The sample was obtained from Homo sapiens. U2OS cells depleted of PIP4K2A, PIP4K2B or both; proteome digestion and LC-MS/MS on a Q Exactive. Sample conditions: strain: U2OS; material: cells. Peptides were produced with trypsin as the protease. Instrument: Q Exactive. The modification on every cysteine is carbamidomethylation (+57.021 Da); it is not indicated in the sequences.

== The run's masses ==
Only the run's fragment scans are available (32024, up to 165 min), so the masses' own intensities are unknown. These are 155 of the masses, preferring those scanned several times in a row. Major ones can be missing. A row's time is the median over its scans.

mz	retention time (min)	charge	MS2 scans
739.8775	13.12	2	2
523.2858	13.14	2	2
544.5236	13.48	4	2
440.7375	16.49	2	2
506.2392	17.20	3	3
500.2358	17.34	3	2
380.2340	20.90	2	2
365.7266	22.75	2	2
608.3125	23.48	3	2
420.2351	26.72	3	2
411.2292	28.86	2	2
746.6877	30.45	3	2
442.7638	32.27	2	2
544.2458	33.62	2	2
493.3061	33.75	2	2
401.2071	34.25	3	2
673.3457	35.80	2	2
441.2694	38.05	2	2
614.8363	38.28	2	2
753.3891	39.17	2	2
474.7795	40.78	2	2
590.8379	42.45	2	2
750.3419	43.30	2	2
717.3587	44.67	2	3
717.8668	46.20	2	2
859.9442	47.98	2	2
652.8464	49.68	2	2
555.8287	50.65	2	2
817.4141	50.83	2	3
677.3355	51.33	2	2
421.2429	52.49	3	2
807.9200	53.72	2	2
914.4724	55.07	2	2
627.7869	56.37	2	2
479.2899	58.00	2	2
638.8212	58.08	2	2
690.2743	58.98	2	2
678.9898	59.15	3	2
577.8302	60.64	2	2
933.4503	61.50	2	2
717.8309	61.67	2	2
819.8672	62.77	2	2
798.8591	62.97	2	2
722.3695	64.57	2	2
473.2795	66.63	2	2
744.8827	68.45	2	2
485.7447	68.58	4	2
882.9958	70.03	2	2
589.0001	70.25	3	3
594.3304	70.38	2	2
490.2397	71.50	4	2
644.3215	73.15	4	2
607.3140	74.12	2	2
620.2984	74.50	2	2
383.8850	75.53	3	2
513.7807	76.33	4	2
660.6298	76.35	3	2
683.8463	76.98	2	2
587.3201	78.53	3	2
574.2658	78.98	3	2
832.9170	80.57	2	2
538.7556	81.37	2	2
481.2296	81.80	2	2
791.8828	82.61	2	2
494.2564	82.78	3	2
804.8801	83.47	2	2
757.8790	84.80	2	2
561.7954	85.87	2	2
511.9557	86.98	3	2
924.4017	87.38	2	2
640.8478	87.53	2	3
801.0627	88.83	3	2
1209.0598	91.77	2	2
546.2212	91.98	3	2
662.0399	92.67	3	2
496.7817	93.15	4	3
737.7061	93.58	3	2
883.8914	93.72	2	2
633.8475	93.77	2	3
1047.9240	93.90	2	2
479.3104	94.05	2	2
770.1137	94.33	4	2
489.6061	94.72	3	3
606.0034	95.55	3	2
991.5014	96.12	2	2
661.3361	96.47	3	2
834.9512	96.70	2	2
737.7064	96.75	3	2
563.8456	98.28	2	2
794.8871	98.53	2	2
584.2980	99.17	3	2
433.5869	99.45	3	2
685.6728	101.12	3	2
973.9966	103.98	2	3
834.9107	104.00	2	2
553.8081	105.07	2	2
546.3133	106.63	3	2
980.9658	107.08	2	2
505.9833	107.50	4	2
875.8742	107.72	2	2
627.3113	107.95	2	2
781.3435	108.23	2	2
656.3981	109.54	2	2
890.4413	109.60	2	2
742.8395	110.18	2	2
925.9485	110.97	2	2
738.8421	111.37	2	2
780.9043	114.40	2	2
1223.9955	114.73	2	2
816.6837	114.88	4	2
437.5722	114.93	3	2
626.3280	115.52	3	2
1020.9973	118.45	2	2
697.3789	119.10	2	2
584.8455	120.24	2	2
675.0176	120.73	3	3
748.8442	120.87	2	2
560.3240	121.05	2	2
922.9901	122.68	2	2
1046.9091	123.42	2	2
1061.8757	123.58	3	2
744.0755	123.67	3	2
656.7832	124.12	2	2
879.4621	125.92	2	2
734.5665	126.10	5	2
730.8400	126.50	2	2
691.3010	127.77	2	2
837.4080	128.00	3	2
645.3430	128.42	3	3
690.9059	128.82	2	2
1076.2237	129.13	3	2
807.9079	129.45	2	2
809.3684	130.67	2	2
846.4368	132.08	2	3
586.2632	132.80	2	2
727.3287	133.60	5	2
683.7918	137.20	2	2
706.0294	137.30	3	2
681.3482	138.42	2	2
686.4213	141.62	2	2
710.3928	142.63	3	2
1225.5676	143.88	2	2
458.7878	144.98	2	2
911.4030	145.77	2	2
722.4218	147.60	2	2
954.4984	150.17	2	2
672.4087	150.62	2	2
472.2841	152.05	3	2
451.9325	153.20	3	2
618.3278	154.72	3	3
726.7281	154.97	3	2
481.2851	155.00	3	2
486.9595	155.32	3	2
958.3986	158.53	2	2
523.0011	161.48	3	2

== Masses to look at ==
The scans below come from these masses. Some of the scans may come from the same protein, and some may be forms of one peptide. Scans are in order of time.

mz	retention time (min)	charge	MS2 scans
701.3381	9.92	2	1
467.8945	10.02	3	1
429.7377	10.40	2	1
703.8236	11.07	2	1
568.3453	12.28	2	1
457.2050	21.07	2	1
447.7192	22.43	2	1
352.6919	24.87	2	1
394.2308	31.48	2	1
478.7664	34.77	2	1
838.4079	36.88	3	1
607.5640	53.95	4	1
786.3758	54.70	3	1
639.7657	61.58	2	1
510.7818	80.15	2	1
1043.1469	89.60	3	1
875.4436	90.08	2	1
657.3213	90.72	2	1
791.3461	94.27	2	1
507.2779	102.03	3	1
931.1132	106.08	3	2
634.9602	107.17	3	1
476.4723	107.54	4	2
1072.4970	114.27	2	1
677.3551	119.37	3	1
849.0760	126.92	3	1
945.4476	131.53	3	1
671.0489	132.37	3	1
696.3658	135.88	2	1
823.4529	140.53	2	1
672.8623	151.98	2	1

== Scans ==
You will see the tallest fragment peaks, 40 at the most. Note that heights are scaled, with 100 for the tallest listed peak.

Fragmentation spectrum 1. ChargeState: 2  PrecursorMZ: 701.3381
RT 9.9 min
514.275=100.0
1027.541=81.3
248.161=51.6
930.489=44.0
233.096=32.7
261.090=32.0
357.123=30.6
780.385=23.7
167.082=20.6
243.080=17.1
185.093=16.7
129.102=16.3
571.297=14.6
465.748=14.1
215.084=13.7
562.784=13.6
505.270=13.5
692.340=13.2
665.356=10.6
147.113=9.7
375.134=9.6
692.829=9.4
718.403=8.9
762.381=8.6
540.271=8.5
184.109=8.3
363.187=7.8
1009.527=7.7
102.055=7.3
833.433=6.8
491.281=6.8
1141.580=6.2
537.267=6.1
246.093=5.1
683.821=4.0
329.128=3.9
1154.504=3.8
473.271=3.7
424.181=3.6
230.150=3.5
Fragment ions: {"y1": 147.113, "y2": 248.161, "y3": 363.187, "y4": 491.281, "y6": 718.403, "y7": 833.433, "y8": 930.489, "y8++": 465.748, "y9": 1027.541, "y9++": 514.275, "y10": 1141.580, "y10++": 571.297, "b2": 261.090, "b3": 375.134, "b10": 1154.504, "y1-H2O": 129.102, "y2-H2O": 230.150, "y4-H2O": 473.271, "y9-H2O": 1009.527, "y9-H2O++": 505.270, "y10-NH3++": 562.784, "b2-H2O": 243.080, "b3-H2O": 357.123, "a1": 102.055, "a2": 233.096, "precursor-H2O++": 692.340, "precursor-NH3++": 692.829, "int. MN": 246.093, "int. NPPD": 424.181, "int. PPDNI": 537.267}
Candidate: EMNPPDNIKDTK, 99%
Protein: Interleukin-18 (IL18, Q14116)

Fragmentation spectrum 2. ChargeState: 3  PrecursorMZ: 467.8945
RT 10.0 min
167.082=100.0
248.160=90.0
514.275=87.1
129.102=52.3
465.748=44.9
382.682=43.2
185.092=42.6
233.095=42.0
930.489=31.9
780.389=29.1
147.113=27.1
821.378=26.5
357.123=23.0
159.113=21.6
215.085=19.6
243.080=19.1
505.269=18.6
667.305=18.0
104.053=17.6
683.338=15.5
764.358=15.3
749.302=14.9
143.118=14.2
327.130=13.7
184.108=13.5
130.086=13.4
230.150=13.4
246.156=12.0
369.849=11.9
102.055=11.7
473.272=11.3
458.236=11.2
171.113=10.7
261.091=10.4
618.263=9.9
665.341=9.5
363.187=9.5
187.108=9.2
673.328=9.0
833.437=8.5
Same neutral mass as scan 1, at another charge and at about the same time. The peaks in common include that scan's b2, y1, y2, y3, y7, y8, y8++ and y9++.
Fragment ions: {"y1": 147.113, "y2": 248.160, "y3": 363.187, "y7": 833.437, "y8": 930.489, "y8++": 465.748, "y9++": 514.275, "b2": 261.091, "y1-H2O": 129.102, "y1-NH3": 130.086, "y2-H2O": 230.150, "y4-H2O": 473.272, "y9-H2O++": 505.269, "b2-H2O": 243.080, "b3-H2O": 357.123, "a1": 102.055, "a2": 233.095, "int. PDN": 327.130, "int. PDNIKD": 683.338, "immonium M": 104.053}
Candidate: EMNPPDNIKDTK, 99%
Protein: Interleukin-18 (IL18, Q14116)

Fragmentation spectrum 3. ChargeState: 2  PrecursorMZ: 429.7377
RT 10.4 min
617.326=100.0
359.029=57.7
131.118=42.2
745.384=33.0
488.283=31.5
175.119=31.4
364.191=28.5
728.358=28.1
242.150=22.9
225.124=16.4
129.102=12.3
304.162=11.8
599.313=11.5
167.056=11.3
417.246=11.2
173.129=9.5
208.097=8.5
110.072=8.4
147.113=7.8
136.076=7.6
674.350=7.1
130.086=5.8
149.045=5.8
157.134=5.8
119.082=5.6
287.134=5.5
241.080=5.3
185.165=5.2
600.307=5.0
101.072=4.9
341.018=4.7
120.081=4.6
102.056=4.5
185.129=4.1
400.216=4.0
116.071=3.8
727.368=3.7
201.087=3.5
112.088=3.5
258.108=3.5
Fragment ions: {"y1": 175.119, "y2": 304.162, "y3": 417.246, "y4": 488.283, "y5": 617.326, "y6": 745.384, "b2": 242.150, "y2-NH3": 287.134, "y3-NH3": 400.216, "y5-H2O": 599.313, "y6-H2O": 727.368, "y6-NH3": 728.358, "y6-H2O++": 364.191, "b2-NH3": 225.124, "int. AL-CO": 157.134, "int. AL": 185.129, "int. EA": 201.087, "int. QE": 258.108, "immonium Q": 101.072, "immonium E": 102.056, "immonium R-NH3": 112.088}
Candidate: LQEALER, 99%
Protein: Caldesmon (CALD1, Q05682) (or a close relative)

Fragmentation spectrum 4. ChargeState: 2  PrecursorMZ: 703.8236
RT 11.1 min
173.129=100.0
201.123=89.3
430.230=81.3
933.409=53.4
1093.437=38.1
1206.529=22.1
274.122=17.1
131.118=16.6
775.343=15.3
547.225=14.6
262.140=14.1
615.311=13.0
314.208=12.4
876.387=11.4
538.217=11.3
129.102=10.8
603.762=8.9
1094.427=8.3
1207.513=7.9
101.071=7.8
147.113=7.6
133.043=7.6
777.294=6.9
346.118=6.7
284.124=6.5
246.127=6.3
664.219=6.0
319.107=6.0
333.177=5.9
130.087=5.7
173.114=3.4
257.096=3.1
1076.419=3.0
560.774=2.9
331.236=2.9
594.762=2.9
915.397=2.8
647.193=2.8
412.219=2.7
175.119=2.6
Fragment ions: {"y1": 147.113, "y2": 262.140, "y3": 333.177, "y4": 430.230, "y6": 615.311, "y7": 775.343, "y8": 876.387, "y9": 933.409, "y10": 1093.437, "y10++": 547.225, "y11": 1206.529, "y11++": 603.762, "b2": 201.123, "b3": 314.208, "y1-H2O": 129.102, "y1-NH3": 130.087, "y4-H2O": 412.219, "y9-H2O": 915.397, "y10-NH3": 1076.419, "y10-H2O++": 538.217, "y11-H2O++": 594.762, "a2": 173.129, "int. LC-CO": 246.127, "int. LC": 274.122, "int. PAD": 284.124, "int. CGT": 319.107, "int. CGQ": 346.118, "immonium Q": 101.071, "immonium C(cam)": 133.043}
Candidate: TVLCGTCGQPADK, 99%
Protein: Prelamin-A/C (LMNA, P02545)

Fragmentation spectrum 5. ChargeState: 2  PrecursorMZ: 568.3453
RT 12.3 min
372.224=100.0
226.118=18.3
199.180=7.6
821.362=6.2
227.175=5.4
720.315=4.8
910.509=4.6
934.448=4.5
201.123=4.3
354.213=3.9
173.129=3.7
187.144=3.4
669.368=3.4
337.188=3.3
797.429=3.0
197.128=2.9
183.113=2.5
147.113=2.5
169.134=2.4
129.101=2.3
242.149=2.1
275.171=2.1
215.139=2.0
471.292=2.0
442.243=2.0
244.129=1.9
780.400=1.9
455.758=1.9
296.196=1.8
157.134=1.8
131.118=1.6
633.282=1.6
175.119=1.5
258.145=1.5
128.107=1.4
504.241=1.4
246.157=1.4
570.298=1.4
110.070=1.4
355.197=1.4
Fragment ions: {"y1": 147.113, "y2": 275.171, "y5": 669.368, "b2": 197.128, "y1-H2O": 129.101, "y2-NH3": 258.145, "a2": 169.134, "immonium H": 110.070}
Candidate: VPLRRTHQK picked at isotope +1, 25%
Looks chimeric with: VTLTSEEEAR (2+, m/z 567.79): y1 175.119, b2 201.123, y2 246.157, y4 504.241, y5 633.282, y6 720.315, y7 821.362, y8 934.448

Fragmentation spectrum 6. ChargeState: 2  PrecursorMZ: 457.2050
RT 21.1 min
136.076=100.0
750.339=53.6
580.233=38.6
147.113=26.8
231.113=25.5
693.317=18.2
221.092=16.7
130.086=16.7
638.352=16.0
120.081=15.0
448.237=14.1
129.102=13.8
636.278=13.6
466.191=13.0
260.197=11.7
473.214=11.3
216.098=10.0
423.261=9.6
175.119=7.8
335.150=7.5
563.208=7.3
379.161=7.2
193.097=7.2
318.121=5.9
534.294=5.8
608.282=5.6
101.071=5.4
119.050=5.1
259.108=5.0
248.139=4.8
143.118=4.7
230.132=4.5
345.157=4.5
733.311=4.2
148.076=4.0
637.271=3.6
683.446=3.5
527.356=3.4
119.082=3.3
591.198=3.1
Fragment ions: {"y1": 175.119, "y2": 335.150, "y3": 466.191, "y4": 580.233, "y5": 693.317, "y6": 750.339, "b2": 221.092, "y2-NH3": 318.121, "y4-NH3": 563.208, "y6-NH3": 733.311, "a2": 193.097, "immonium Y": 136.076}
Candidate: YGLNMCR, 99%
Protein: Small ribosomal subunit protein uS14 (RPS29, P62273)

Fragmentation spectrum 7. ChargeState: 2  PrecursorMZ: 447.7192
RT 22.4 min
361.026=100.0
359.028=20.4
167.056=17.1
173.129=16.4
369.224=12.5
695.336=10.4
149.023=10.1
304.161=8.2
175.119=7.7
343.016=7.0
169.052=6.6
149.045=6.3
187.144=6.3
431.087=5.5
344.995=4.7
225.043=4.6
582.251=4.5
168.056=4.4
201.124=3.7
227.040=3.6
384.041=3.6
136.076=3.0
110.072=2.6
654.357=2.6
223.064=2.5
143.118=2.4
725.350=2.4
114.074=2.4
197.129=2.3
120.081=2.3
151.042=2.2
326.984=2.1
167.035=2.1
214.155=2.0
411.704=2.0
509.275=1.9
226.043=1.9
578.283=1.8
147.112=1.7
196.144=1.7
Fragment ions: none made
Candidate: unidentified

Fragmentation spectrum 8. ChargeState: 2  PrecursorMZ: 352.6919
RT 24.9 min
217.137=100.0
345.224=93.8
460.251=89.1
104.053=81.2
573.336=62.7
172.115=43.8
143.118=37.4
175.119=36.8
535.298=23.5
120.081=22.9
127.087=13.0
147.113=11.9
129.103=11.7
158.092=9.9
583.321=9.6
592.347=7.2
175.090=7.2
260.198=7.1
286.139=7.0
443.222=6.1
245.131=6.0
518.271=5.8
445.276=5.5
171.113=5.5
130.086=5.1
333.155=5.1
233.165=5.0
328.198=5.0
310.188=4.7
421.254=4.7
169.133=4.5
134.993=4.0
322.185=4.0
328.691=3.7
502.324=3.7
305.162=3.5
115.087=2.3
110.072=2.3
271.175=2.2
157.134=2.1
Fragment ions: {"y1": 147.113, "y6": 573.336, "y1-H2O": 129.103, "y1-NH3": 130.086, "immonium M": 104.053}
Candidate: MPKSGGK, 75%
Protein: Zinc finger protein 296 (ZNF296, Q8WUU4), if the peptide is right

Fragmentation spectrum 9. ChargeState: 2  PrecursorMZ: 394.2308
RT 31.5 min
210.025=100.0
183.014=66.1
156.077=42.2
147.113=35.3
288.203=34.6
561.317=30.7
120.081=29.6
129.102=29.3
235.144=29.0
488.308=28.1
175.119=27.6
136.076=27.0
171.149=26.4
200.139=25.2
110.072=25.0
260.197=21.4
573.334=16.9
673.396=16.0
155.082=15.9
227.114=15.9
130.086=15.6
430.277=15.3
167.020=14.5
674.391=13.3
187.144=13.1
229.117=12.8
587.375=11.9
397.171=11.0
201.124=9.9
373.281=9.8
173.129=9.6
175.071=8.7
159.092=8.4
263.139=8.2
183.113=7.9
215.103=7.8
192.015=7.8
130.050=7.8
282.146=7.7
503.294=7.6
Fragment ions: {"y1": 147.113, "y2": 260.197, "y3": 373.281, "y4": 488.308, "y5": 587.375, "y1-H2O": 129.102, "y1-NH3": 130.086, "b3-H2O": 282.146, "b4-H2O": 397.171}
Candidate: EAVDILK, 95%
Protein: Adenosine deaminase (ADA, P00813)

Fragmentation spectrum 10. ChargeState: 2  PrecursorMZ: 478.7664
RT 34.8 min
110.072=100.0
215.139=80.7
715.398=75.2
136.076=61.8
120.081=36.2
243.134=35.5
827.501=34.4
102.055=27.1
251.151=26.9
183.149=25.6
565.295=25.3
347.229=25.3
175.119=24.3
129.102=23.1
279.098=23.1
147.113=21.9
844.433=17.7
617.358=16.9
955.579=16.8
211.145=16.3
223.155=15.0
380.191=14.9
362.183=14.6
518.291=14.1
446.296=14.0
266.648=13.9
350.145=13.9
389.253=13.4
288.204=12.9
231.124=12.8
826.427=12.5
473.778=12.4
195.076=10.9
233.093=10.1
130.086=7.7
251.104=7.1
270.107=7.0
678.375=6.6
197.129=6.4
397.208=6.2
Fragment ions: none made
Candidate: unassigned

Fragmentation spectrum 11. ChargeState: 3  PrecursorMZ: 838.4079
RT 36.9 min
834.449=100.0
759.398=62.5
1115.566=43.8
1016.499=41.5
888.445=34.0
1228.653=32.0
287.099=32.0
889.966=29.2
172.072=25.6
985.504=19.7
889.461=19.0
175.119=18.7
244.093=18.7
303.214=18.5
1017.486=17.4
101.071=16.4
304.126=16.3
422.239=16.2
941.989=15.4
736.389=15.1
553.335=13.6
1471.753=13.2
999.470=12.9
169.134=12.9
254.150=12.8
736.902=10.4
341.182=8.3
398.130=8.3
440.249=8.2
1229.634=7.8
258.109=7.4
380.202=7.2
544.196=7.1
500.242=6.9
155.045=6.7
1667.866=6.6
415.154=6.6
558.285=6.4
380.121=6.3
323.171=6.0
Fragment ions: {"y1": 175.119, "y2": 303.214, "y6": 759.398, "y6++": 380.202, "y7": 888.445, "y8": 1016.499, "y9": 1115.566, "y9++": 558.285, "y10": 1228.653, "y13": 1471.753, "y13++": 736.389, "y15++": 834.449, "y17++": 941.989, "y18++": 985.504, "b2": 172.072, "b3": 287.099, "b4": 415.154, "b5": 544.196, "y8-NH3": 999.470, "y8-NH3++": 500.242, "y16-H2O++": 889.461, "y16-NH3++": 889.966, "b2-NH3": 155.045, "b4-NH3": 398.130, "int. DQ": 244.093, "int. PVG": 254.150, "int. QE": 258.109, "int. PVGS": 341.182, "int. PVGSV": 440.249, "int. PVGSVI": 553.335, "immonium Q": 101.071}
Candidate: GNDQESSQPVGSVIVQEPTEEKR, 99%
Protein: P antigen family member 2 (PAGE2, Q7Z2X7) (or a close relative)

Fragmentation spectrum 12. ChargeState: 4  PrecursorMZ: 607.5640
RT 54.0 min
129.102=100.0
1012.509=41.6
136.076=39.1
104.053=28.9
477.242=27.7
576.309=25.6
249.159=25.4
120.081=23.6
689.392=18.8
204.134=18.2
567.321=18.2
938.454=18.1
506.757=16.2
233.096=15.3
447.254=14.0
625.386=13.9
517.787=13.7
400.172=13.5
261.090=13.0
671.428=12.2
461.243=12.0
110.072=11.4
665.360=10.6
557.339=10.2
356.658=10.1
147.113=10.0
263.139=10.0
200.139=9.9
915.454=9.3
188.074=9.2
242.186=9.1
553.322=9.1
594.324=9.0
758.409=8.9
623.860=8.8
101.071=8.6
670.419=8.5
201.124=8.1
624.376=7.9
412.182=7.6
Fragment ions: {"y1": 147.113, "y2": 204.134, "y5": 447.254, "y6": 594.324, "y7": 665.360, "y9": 915.454, "y10": 1012.509, "y10++": 506.757, "y14++": 758.409, "b2": 261.090, "b6++": 356.658, "b7++": 400.172, "y1-H2O": 129.102, "y6-H2O": 576.309, "a2": 233.096, "int. SI": 201.124, "int. LK": 242.186, "int. VY": 263.139, "immonium M": 104.053, "immonium H": 110.072, "immonium F": 120.081, "immonium Y": 136.076}
Candidate: MEKGEHSIVYLKPSYAFGSVGK, 99%
Protein: Peptidyl-prolyl cis-trans isomerase FKBP4 (FKBP4, Q02790)

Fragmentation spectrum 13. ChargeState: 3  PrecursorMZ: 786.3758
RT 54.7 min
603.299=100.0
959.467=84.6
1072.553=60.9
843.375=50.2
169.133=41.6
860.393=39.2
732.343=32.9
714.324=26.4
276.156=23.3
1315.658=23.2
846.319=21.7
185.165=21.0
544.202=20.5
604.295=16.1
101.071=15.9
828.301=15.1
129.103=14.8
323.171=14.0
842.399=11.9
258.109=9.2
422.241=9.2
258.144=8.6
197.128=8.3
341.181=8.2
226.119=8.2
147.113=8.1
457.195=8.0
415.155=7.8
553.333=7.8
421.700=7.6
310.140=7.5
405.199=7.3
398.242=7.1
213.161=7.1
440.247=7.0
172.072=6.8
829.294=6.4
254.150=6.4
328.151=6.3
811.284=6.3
Compared with scan 11, the neutral mass is about 156.10 Da lighter. Shared peaks include that scan's b2, b4 and b5. Shifted by that mass: that scan's y2 to 147.113 (y1 here), y6 to 603.299 (y5 here), y7 to 732.343 (y6 here), y8 to 860.393 (y7 here), y9 to 959.467 (y8 here).
Fragment ions: {"y1": 147.113, "y2": 276.156, "y3": 405.199, "y5": 603.299, "y6": 732.343, "y7": 860.393, "y8": 959.467, "y9": 1072.553, "y12": 1315.658, "b2": 172.072, "b4": 415.155, "b5": 544.202, "b8": 846.319, "y1-H2O": 129.103, "y2-H2O": 258.144, "y6-H2O": 714.324, "y7-H2O": 842.399, "y7-NH3": 843.375, "y7-H2O++": 421.700, "b8-H2O": 828.301, "b8-NH3": 829.294, "int. PV-CO": 169.133, "int. VI-CO": 185.165, "int. PV": 197.128, "int. VI": 213.161, "int. QP": 226.119, "int. PVG": 254.150, "int. QE": 258.109, "int. EPT-H2O": 310.140, "int. EPT": 328.151, "int. PVGS": 341.181, "int. EPTE": 457.195, "int. PVGSVI": 553.333, "immonium Q": 101.071}
Candidate: GNDQESSQPVGSVIVQEPTEEK, 99%
Protein: P antigen family member 2 (PAGE2, Q7Z2X7) (or a close relative)

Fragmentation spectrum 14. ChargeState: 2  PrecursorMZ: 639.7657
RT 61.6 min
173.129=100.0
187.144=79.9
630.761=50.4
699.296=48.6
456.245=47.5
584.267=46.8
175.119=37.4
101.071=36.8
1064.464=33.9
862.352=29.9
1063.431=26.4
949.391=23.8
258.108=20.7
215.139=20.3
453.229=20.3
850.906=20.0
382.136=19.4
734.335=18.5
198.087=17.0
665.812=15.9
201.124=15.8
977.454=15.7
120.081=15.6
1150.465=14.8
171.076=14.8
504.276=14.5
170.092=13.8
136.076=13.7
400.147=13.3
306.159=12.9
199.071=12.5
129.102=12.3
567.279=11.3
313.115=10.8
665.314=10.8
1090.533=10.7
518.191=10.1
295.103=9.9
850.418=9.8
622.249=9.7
Fragment ions: {"y1": 175.119, "y2": 306.159, "y3": 453.229, "y4": 584.267, "y5": 699.296, "y6": 862.352, "y7": 949.391, "y8": 1063.431, "y9": 1150.465, "b2-H2O": 198.087, "b2-NH3": 199.071, "b3-NH3": 313.115, "b4-NH3": 400.147, "a1": 101.071, "precursor-H2O++": 630.761, "immonium F": 120.081, "immonium Y": 136.076}
Candidate: QSNSYDMFMR, 99%
Protein: Aspartate--tRNA ligase, cytoplasmic (DARS1, P14868)

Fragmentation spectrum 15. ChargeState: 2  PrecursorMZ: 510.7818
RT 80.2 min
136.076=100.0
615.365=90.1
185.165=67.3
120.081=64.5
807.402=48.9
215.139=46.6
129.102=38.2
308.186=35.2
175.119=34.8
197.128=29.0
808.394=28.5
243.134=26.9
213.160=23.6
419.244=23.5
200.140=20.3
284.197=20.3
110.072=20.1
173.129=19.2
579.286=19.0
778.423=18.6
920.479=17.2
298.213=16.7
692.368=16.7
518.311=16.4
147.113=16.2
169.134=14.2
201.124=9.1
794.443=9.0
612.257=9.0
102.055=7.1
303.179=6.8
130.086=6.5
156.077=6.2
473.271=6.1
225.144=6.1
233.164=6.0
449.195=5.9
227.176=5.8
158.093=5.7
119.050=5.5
Fragment ions: {"y1": 175.119, "y3": 419.244, "y4": 518.311, "y5": 615.365, "y5++": 308.186, "y6": 778.423, "b2": 243.134, "y1-NH3": 158.093, "a1": 102.055, "a2": 215.139, "int. PV-CO": 169.134, "int. VL-CO": 185.165, "int. PV": 197.128, "int. VL": 213.160, "immonium Y": 136.076}
Candidate: ELYPVLMR, 99%
Protein: RNA polymerase II-associated protein 1 (RPAP1, Q9BWH6)

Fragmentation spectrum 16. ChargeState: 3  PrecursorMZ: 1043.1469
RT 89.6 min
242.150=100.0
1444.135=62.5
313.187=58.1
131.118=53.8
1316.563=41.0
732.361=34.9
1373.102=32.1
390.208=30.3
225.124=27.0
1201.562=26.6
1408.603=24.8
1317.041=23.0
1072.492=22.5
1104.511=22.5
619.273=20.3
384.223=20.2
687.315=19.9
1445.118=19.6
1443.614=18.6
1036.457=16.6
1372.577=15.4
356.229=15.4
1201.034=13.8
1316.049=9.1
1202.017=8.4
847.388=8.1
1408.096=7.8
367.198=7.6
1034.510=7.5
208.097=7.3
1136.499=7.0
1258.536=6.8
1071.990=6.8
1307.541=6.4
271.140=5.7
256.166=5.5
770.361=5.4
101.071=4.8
Fragment ions: {"y4": 390.208, "y7": 619.273, "y8": 732.361, "y9": 847.388, "b2": 242.150, "b3": 313.187, "b4": 384.223, "b2-NH3": 225.124, "b4-NH3": 367.198, "a4": 356.229, "int. AAL": 256.166, "int. QAA": 271.140, "immonium Q": 101.071}
Candidate: LQAALDDEEAGGRPAMEPGNGSLDLGGDSAGR picked at isotope +1, 90%
Protein: Heterogeneous nuclear ribonucleoprotein U (HNRNPU, Q00839)

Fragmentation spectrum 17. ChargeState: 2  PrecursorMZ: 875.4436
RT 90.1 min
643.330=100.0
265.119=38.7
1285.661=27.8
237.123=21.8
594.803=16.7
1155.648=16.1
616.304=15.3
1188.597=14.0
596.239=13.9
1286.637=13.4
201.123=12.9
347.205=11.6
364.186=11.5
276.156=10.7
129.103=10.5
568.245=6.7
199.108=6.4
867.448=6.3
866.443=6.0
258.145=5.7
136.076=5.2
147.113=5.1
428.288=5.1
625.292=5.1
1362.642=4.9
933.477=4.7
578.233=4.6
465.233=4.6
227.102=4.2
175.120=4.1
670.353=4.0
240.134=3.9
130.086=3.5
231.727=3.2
Fragment ions: {"y1": 175.120, "y3": 347.205, "y6": 616.304, "y9": 933.477, "y12": 1188.597, "y12++": 594.803, "y13": 1285.661, "y13++": 643.330, "b2": 265.119, "b3": 364.186, "b4": 465.233, "a2": 237.123, "precursor-H2O++": 866.443, "int. TP": 199.108, "int. VT": 201.123, "immonium Y": 136.076}
Candidate: TYVTPPGTGFLPGDTAR, 99%
Protein: tRNA N6-adenosine threonylcarbamoyltransferase (OSGEP, Q9NPF4)

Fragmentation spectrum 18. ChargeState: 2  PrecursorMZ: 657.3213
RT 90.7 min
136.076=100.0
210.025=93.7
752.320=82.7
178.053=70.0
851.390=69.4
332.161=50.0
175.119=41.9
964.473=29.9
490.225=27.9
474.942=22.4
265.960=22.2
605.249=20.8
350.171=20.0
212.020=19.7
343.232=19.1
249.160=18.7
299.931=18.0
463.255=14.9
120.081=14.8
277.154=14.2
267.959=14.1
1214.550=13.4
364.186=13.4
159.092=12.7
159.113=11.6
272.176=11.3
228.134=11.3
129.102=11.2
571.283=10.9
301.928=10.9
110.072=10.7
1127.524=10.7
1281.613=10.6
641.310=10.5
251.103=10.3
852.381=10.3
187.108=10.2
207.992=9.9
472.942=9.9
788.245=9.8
Fragment ions: {"y1": 175.119, "y4": 490.225, "y5": 605.249, "y6": 752.320, "y7": 851.390, "y8": 964.473, "y9": 1127.524, "b2": 187.108, "b3": 350.171, "b4": 463.255, "b3-H2O": 332.161, "a2": 159.113, "int. YL-CO": 249.160, "int. SY": 251.103, "int. YL": 277.154, "int. SYL": 364.186, "immonium F": 120.081, "immonium Y": 136.076}
Candidate: VSYLVFDEADR, 99%
Protein: ATP-dependent RNA helicase DDX42 (DDX42, Q86XP3)

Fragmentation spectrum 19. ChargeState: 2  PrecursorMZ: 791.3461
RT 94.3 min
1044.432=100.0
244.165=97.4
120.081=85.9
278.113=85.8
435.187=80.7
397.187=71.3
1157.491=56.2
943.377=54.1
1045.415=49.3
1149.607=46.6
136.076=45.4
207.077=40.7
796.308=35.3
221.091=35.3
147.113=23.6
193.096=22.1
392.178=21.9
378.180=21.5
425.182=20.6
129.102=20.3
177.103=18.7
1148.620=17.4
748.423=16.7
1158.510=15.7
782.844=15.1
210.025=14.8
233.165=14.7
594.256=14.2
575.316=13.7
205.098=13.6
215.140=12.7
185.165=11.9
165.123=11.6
Fragment ions: {"y1": 147.113, "y3": 378.180, "y5": 594.256, "y7": 796.308, "y8": 943.377, "y9": 1044.432, "b2": 221.091, "b3": 278.113, "b4": 425.182, "y1-H2O": 129.102, "a2": 193.096, "a4": 397.187, "precursor-NH3++": 782.844, "int. GF-CO": 177.103, "int. GF": 205.098, "int. IT": 215.140, "immonium F": 120.081, "immonium Y": 136.076}
Candidate: GYGFITFSDSECAK, 99%
Protein: RNA-binding protein 39 (RBM39, Q14498)

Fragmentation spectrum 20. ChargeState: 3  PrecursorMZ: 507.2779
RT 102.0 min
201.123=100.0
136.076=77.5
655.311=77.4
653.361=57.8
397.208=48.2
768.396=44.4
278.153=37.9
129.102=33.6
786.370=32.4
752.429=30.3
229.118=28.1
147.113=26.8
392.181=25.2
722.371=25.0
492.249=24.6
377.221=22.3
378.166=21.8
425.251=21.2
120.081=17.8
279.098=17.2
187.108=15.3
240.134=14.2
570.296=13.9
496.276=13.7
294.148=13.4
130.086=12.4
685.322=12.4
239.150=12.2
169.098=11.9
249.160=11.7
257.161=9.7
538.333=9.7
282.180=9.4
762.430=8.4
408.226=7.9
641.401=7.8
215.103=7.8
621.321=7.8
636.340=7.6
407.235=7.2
Fragment ions: {"y1": 147.113, "y2": 278.153, "y3": 377.221, "y4": 492.249, "y5": 655.311, "y6": 768.396, "b2": 257.161, "b4": 425.251, "b5": 538.333, "b6": 653.361, "b7": 752.429, "y1-H2O": 129.102, "y1-NH3": 130.086, "b2-H2O": 239.150, "b2-NH3": 240.134, "b2-H2O++": 120.081, "b3-NH3++": 169.098, "b4-NH3": 408.226, "b6-NH3": 636.340, "int. DV-CO": 187.108, "int. LD-CO": 201.123, "int. DV": 215.103, "int. LD": 229.118, "int. YD": 279.098, "int. PAL": 282.180, "int. YDV": 378.166, "int. LYD": 392.181, "int. PALD": 397.208, "int. PALDV": 496.276, "immonium Y": 136.076}
Candidate: KQPALDVLYDVMK, 99%
Protein: Eukaryotic translation initiation factor 3 subunit A (EIF3A, Q14152)

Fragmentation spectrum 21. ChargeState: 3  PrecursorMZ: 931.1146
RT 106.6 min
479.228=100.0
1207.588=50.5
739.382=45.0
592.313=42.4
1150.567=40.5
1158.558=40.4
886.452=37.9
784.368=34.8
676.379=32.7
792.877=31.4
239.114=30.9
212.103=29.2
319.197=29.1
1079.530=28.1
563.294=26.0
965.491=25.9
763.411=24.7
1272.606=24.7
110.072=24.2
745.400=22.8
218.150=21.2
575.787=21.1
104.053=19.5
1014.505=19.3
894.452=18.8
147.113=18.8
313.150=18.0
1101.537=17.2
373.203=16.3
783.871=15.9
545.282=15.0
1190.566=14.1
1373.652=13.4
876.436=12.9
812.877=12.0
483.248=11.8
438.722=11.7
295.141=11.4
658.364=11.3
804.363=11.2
Fragment ions: {"y1": 147.113, "y2": 218.150, "y3": 319.197, "y4": 479.228, "y5": 592.313, "y6": 739.382, "y7": 886.452, "y8": 1014.505, "y9": 1101.537, "y10": 1158.558, "y11": 1272.606, "y12": 1373.652, "y14++": 792.877, "b2": 239.114, "b6": 563.294, "b7": 676.379, "b8": 763.411, "b9": 894.452, "b10": 965.491, "b10++": 483.248, "b11": 1079.530, "b12": 1150.567, "b12++": 575.787, "b13": 1207.588, "y14-H2O++": 783.871, "y14-NH3++": 784.368, "y15-NH3++": 812.877, "b6-H2O": 545.282, "b7-H2O": 658.364, "b8-H2O": 745.400, "b8-H2O++": 373.203, "b9-H2O": 876.436, "b9-H2O++": 438.722, "b13-NH3": 1190.566, "int. PN": 212.103, "int. PNT-H2O": 295.141, "int. PNT": 313.150, "immonium M": 104.053, "immonium H": 110.072}
Candidate: HTGPGILSMANAGPNTNGSQFFICTAK, 99%
Protein: Peptidyl-prolyl cis-trans isomerase A (PPIA, P62937)

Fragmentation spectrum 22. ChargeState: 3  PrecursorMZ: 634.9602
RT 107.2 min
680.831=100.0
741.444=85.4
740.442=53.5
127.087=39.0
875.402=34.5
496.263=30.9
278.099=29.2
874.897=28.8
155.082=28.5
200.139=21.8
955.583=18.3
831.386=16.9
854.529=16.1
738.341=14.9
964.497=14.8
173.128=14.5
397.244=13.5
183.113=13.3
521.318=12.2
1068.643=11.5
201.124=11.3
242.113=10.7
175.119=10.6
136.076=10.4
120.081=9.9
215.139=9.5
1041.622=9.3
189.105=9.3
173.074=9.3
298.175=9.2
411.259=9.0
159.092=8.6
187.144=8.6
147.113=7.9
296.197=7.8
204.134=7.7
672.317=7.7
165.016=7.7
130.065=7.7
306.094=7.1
Fragment ions: {"y1": 175.119, "y4": 496.263, "y10++": 680.831, "y11++": 738.341, "y12++": 831.386, "y13++": 874.897, "b2": 155.082, "b3": 242.113, "y10-NH3++": 672.317, "a2": 127.087, "immonium F": 120.081, "immonium Y": 136.076, "immonium W": 159.092, "y13++ iso1": 875.402}
Candidate: GPSWDPFRDWYPHSR, 90%
Protein: Heat shock protein beta-1 (HSPB1, P04792)

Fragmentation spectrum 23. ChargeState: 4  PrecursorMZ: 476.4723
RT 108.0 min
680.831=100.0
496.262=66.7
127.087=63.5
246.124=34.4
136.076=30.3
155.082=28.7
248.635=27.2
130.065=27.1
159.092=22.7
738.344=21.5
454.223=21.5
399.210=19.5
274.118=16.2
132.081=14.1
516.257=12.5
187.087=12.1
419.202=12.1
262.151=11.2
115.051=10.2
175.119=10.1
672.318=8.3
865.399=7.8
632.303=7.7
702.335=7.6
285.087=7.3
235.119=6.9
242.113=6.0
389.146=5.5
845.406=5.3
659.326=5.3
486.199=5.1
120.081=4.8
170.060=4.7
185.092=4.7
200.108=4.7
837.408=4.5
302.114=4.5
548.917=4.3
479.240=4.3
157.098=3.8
Same neutral mass as scan 22, in a different charge state. Recurring here: that scan's b2, b3, y1, y4, y10++ and y11++.
Fragment ions: {"y1": 175.119, "y2": 262.151, "y3": 399.210, "y3++": 200.108, "y4": 496.262, "y4++": 248.635, "y5": 659.326, "y6": 845.406, "y9++": 632.303, "y10++": 680.831, "y10+++": 454.223, "y11++": 738.344, "b2": 155.082, "b3": 242.113, "y4-NH3": 479.240, "y10-NH3++": 672.318, "a2": 127.087, "int. PS-CO": 157.098, "int. PS": 185.092, "int. PH": 235.119, "int. SW-CO": 246.124, "int. SW": 274.118, "int. WD": 302.114, "int. SWD": 389.146, "int. FRD": 419.202, "int. PSWD": 486.199, "int. DPFR": 516.257, "int. PFRDW": 702.335, "int. PFRDWY": 865.399, "immonium F": 120.081, "immonium Y": 136.076, "immonium W": 159.092}
Candidate: GPSWDPFRDWYPHSR, 99%
Protein: Heat shock protein beta-1 (HSPB1, P04792)

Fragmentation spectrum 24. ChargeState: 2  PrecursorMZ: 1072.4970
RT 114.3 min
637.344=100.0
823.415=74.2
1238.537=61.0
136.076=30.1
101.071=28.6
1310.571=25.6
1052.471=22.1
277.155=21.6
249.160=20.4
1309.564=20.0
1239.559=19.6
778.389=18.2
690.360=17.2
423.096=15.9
Fragment ions: {"y7": 637.344, "y8": 823.415, "y11": 1052.471, "y13": 1238.537, "y14": 1309.564, "b2": 277.155, "a2": 249.160, "immonium Q": 101.071, "immonium Y": 136.076, "y14 iso1": 1310.571}
Candidate: YLQGMLEAGEGGDWPGPGGPR, 90%
Protein: PDZ and LIM domain protein 4 (PDLIM4, P50479)

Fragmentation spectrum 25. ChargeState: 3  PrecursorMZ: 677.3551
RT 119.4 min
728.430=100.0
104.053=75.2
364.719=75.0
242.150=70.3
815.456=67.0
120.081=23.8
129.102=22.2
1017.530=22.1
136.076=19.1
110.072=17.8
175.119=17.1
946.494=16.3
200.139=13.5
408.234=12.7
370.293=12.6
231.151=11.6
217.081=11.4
Fragment ions: {"y8": 728.430, "y8++": 364.719, "y9": 815.456, "y9++": 408.234, "y10": 946.494, "y11": 1017.530, "b3": 242.150, "y1-H2O": 129.102, "y2-H2O": 200.139, "int. SE": 217.081, "immonium M": 104.053}
Candidate: GAILSEEELAAMSPTAAAVAK, 90%
Protein: Nucleoprotein TPR (TPR, P12270)

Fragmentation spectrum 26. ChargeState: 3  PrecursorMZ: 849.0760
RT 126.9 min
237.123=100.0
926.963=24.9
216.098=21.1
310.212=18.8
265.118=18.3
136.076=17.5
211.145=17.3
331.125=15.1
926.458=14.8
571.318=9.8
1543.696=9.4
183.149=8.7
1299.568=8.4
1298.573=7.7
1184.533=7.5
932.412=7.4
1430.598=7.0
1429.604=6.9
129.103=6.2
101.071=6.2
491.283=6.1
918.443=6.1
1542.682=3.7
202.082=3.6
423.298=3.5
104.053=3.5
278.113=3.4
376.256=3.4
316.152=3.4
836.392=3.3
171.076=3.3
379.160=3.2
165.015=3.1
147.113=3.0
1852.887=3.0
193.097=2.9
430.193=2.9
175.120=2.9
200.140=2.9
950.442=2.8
Fragment ions: {"y1": 147.113, "y3": 376.256, "y4": 491.283, "y7": 836.392, "y8": 950.442, "y10": 1184.533, "y11": 1298.573, "y12": 1429.604, "y13": 1542.682, "y16++": 926.458, "b2": 265.118, "b3": 379.160, "y1-H2O": 129.103, "a2": 237.123, "int. PL-CO": 183.149, "int. NS": 202.082, "int. PL": 211.145, "int. NT": 216.098, "int. YN": 278.113, "int. VPL": 310.212, "int. TDV": 316.152, "int. NTD": 331.125, "int. PLVL": 423.298, "int. NTDV": 430.193, "immonium M": 104.053, "immonium Y": 136.076, "y16++ iso1": 926.963, "y11 iso1": 1299.568, "y12 iso1": 1430.598}
Candidate: TYNTDVPLVLMNSFNTDEDTKK, 99%
Protein: UTP--glucose-1-phosphate uridylyltransferase (UGP2, Q16851)

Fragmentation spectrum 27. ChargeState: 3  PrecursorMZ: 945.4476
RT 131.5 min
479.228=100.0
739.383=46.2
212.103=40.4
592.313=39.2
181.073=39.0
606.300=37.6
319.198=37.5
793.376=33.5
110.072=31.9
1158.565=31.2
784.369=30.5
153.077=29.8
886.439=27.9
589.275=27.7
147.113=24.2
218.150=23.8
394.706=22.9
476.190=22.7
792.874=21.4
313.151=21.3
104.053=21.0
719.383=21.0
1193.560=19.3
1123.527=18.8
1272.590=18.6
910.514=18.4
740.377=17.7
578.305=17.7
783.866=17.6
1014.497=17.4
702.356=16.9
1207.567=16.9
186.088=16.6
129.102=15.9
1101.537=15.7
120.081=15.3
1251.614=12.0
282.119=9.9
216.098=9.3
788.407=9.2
Compared with scan 21, this peptide measures about 43.00 Da heavier. Recurring here: that scan's y5, y6, y7, y8, y9, y10, y11 and y14++. Moved by the same mass: scan 21's b2 to 282.119, b6 to 606.300, b7 to 719.383, b12 to 1193.560.
Fragment ions: {"y1": 147.113, "y2": 218.150, "y3": 319.198, "y4": 479.228, "y5": 592.313, "y6": 739.383, "y7": 886.439, "y8": 1014.497, "y9": 1101.537, "y10": 1158.565, "y11": 1272.590, "y14++": 792.874, "b1": 181.073, "b2": 282.119, "b6": 606.300, "b7": 719.383, "b12": 1193.560, "y1-H2O": 129.102, "y14-H2O++": 783.866, "y14-NH3++": 784.369, "b8-H2O": 788.407, "b8-H2O++": 394.706, "a1": 153.077, "a6": 578.305, "int. AN": 186.088, "int. PN": 212.103, "int. NT": 216.098, "int. PNT": 313.151, "immonium M": 104.053, "immonium H": 110.072, "immonium F": 120.081, "y14++ iso1": 793.376}
Candidate: [+43.0058]-HTGPGILSMANAGPNTNGSQFFICTAK, 80%
Protein: Peptidyl-prolyl cis-trans isomerase A (PPIA, P62937), if the peptide is right

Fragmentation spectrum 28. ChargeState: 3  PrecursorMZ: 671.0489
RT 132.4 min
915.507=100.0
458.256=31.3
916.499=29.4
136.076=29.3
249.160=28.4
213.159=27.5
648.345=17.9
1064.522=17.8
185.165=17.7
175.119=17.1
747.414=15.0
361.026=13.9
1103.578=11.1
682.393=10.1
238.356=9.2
Fragment ions: {"y1": 175.119, "y5": 648.345, "y6": 747.414, "y8": 915.507, "y8++": 458.256, "y10": 1103.578, "b2": 213.159, "b7": 682.393, "a2": 185.165}
Candidate: LVIGQNGILSTPAVSCIIR, 90%
Protein: Phosphoglucomutase-1 (PGM1, P36871)

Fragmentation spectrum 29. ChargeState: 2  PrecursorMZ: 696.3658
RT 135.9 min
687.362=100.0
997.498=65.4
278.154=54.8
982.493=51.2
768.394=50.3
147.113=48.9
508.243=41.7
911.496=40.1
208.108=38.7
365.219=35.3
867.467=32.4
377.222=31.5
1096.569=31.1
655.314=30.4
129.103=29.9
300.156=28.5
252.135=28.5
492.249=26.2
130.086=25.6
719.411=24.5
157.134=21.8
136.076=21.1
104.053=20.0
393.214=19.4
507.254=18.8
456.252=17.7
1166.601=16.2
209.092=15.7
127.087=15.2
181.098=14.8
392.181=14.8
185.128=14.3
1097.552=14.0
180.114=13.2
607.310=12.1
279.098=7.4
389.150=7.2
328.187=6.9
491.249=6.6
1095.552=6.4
Against scan 20, the neutral mass is about 128.09 Da lighter. Shared peaks include that scan's y1, y2, y3, y4, y5 and y6.
Fragment ions: {"y1": 147.113, "y2": 278.154, "y3": 377.222, "y4": 492.249, "y5": 655.314, "y6": 768.394, "y7": 867.467, "y8": 982.493, "y1-H2O": 129.103, "y1-NH3": 130.086, "b2-H2O": 208.108, "b2-NH3": 209.092, "b4-NH3": 393.214, "b5-H2O": 507.254, "b5-NH3": 508.243, "b6-NH3": 607.310, "b7-H2O": 719.411, "b9-H2O": 997.498, "b10-H2O": 1096.569, "b10-NH3": 1097.552, "precursor-H2O++": 687.362, "int. AL-CO": 157.134, "int. AL": 185.128, "int. YD": 279.098, "int. ALD": 300.156, "int. LDV": 328.187, "int. LYD": 392.181, "int. DVLY": 491.249, "immonium M": 104.053, "immonium Y": 136.076}
Candidate: QPALDVLYDVMK, 99%
Protein: Eukaryotic translation initiation factor 3 subunit A (EIF3A, Q14152)

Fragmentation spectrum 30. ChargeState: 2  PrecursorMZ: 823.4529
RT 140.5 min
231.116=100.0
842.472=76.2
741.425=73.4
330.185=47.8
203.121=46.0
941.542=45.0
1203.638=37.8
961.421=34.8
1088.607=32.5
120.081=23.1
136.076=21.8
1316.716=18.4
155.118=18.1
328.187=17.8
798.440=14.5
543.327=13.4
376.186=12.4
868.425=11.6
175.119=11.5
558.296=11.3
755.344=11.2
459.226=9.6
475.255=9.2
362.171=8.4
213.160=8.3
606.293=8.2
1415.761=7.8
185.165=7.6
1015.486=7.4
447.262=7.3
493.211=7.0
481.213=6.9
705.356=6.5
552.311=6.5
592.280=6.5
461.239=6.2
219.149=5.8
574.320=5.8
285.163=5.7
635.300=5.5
Fragment ions: {"y1": 175.119, "y5": 543.327, "y7": 741.425, "y8": 842.472, "y9": 941.542, "y10": 1088.607, "y11": 1203.638, "y12": 1316.716, "b2": 231.116, "b3": 330.185, "b5": 558.296, "a2": 203.121, "int. VL-CO": 185.165, "int. VL": 213.160, "int. VLD": 328.187, "int. DFV": 362.171, "int. LDF": 376.186, "int. MVLD": 459.226, "int. VLDF": 475.255, "immonium F": 120.081}
Candidate: VMVLDFVTPTPLGTR, 99%
Protein: Thioredoxin reductase 1, cytoplasmic (TXNRD1, Q16881)

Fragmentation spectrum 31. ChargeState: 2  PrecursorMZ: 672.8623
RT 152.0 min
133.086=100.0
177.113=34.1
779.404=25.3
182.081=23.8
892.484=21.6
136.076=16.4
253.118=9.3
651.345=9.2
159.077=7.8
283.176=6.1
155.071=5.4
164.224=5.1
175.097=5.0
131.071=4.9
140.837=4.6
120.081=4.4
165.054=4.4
Fragment ions: {"y1": 182.081, "y2": 253.118, "b6": 651.345, "b7": 779.404, "b8": 892.484, "immonium Y": 136.076}
Candidate: DIHTLAQLISAY, 90%
Protein: Signal recognition particle subunit SRP72 (SRP72, O76094)

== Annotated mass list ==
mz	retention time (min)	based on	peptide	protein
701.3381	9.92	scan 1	EMNPPDNIKDTK	IL18
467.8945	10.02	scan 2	EMNPPDNIKDTK	IL18
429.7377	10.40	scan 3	LQEALER	CALD1 (or a close relative)
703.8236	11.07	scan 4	TVLCGTCGQPADK	LMNA
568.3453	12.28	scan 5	VPLRRTHQK picked at isotope +1 (only a guess)	-
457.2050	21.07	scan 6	YGLNMCR	RPS29
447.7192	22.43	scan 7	unlabelled	-
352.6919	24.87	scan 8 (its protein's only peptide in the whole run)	MPKSGGK (uncertain)	ZNF296, if the peptide is right (rests on one peptide)
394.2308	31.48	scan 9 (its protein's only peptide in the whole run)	EAVDILK	ADA (rests on one peptide)
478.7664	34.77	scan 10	unlabelled	-
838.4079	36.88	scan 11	GNDQESSQPVGSVIVQEPTEEKR	PAGE2 (or a close relative)
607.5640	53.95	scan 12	MEKGEHSIVYLKPSYAFGSVGK	FKBP4
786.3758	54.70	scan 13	GNDQESSQPVGSVIVQEPTEEK	PAGE2 (or a close relative)
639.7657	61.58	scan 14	QSNSYDMFMR	DARS1
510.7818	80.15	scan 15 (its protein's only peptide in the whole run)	ELYPVLMR	RPAP1 (rests on one peptide)
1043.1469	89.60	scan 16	LQAALDDEEAGGRPAMEPGNGSLDLGGDSAGR picked at isotope +1	HNRNPU
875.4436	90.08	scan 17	TYVTPPGTGFLPGDTAR	OSGEP
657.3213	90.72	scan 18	VSYLVFDEADR	DDX42
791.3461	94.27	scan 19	GYGFITFSDSECAK	RBM39
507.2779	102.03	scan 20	KQPALDVLYDVMK	EIF3A
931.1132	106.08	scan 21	HTGPGILSMANAGPNTNGSQFFICTAK	PPIA
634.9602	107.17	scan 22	GPSWDPFRDWYPHSR	HSPB1
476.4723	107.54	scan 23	GPSWDPFRDWYPHSR	HSPB1
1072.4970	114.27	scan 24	YLQGMLEAGEGGDWPGPGGPR	PDLIM4
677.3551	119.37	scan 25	GAILSEEELAAMSPTAAAVAK	TPR
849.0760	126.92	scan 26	TYNTDVPLVLMNSFNTDEDTKK	UGP2
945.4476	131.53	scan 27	[+43.0058]-HTGPGILSMANAGPNTNGSQFFICTAK (uncertain)	PPIA, if the peptide is right
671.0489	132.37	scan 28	LVIGQNGILSTPAVSCIIR	PGM1
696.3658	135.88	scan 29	QPALDVLYDVMK	EIF3A
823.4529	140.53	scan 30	VMVLDFVTPTPLGTR	TXNRD1
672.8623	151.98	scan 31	DIHTLAQLISAY	SRP72

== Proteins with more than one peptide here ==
- Scans 11 and 13: 2 peptides of P antigen family member 2 (PAGE2, Q7Z2X7). These scans cover residues 15-37 of its 111 residues. Each could also come from a close relative.
- Scans 20 and 29: 2 peptides of Eukaryotic translation initiation factor 3 subunit A (EIF3A, Q14152). These scans cover residues 24-36 of its 1382 residues.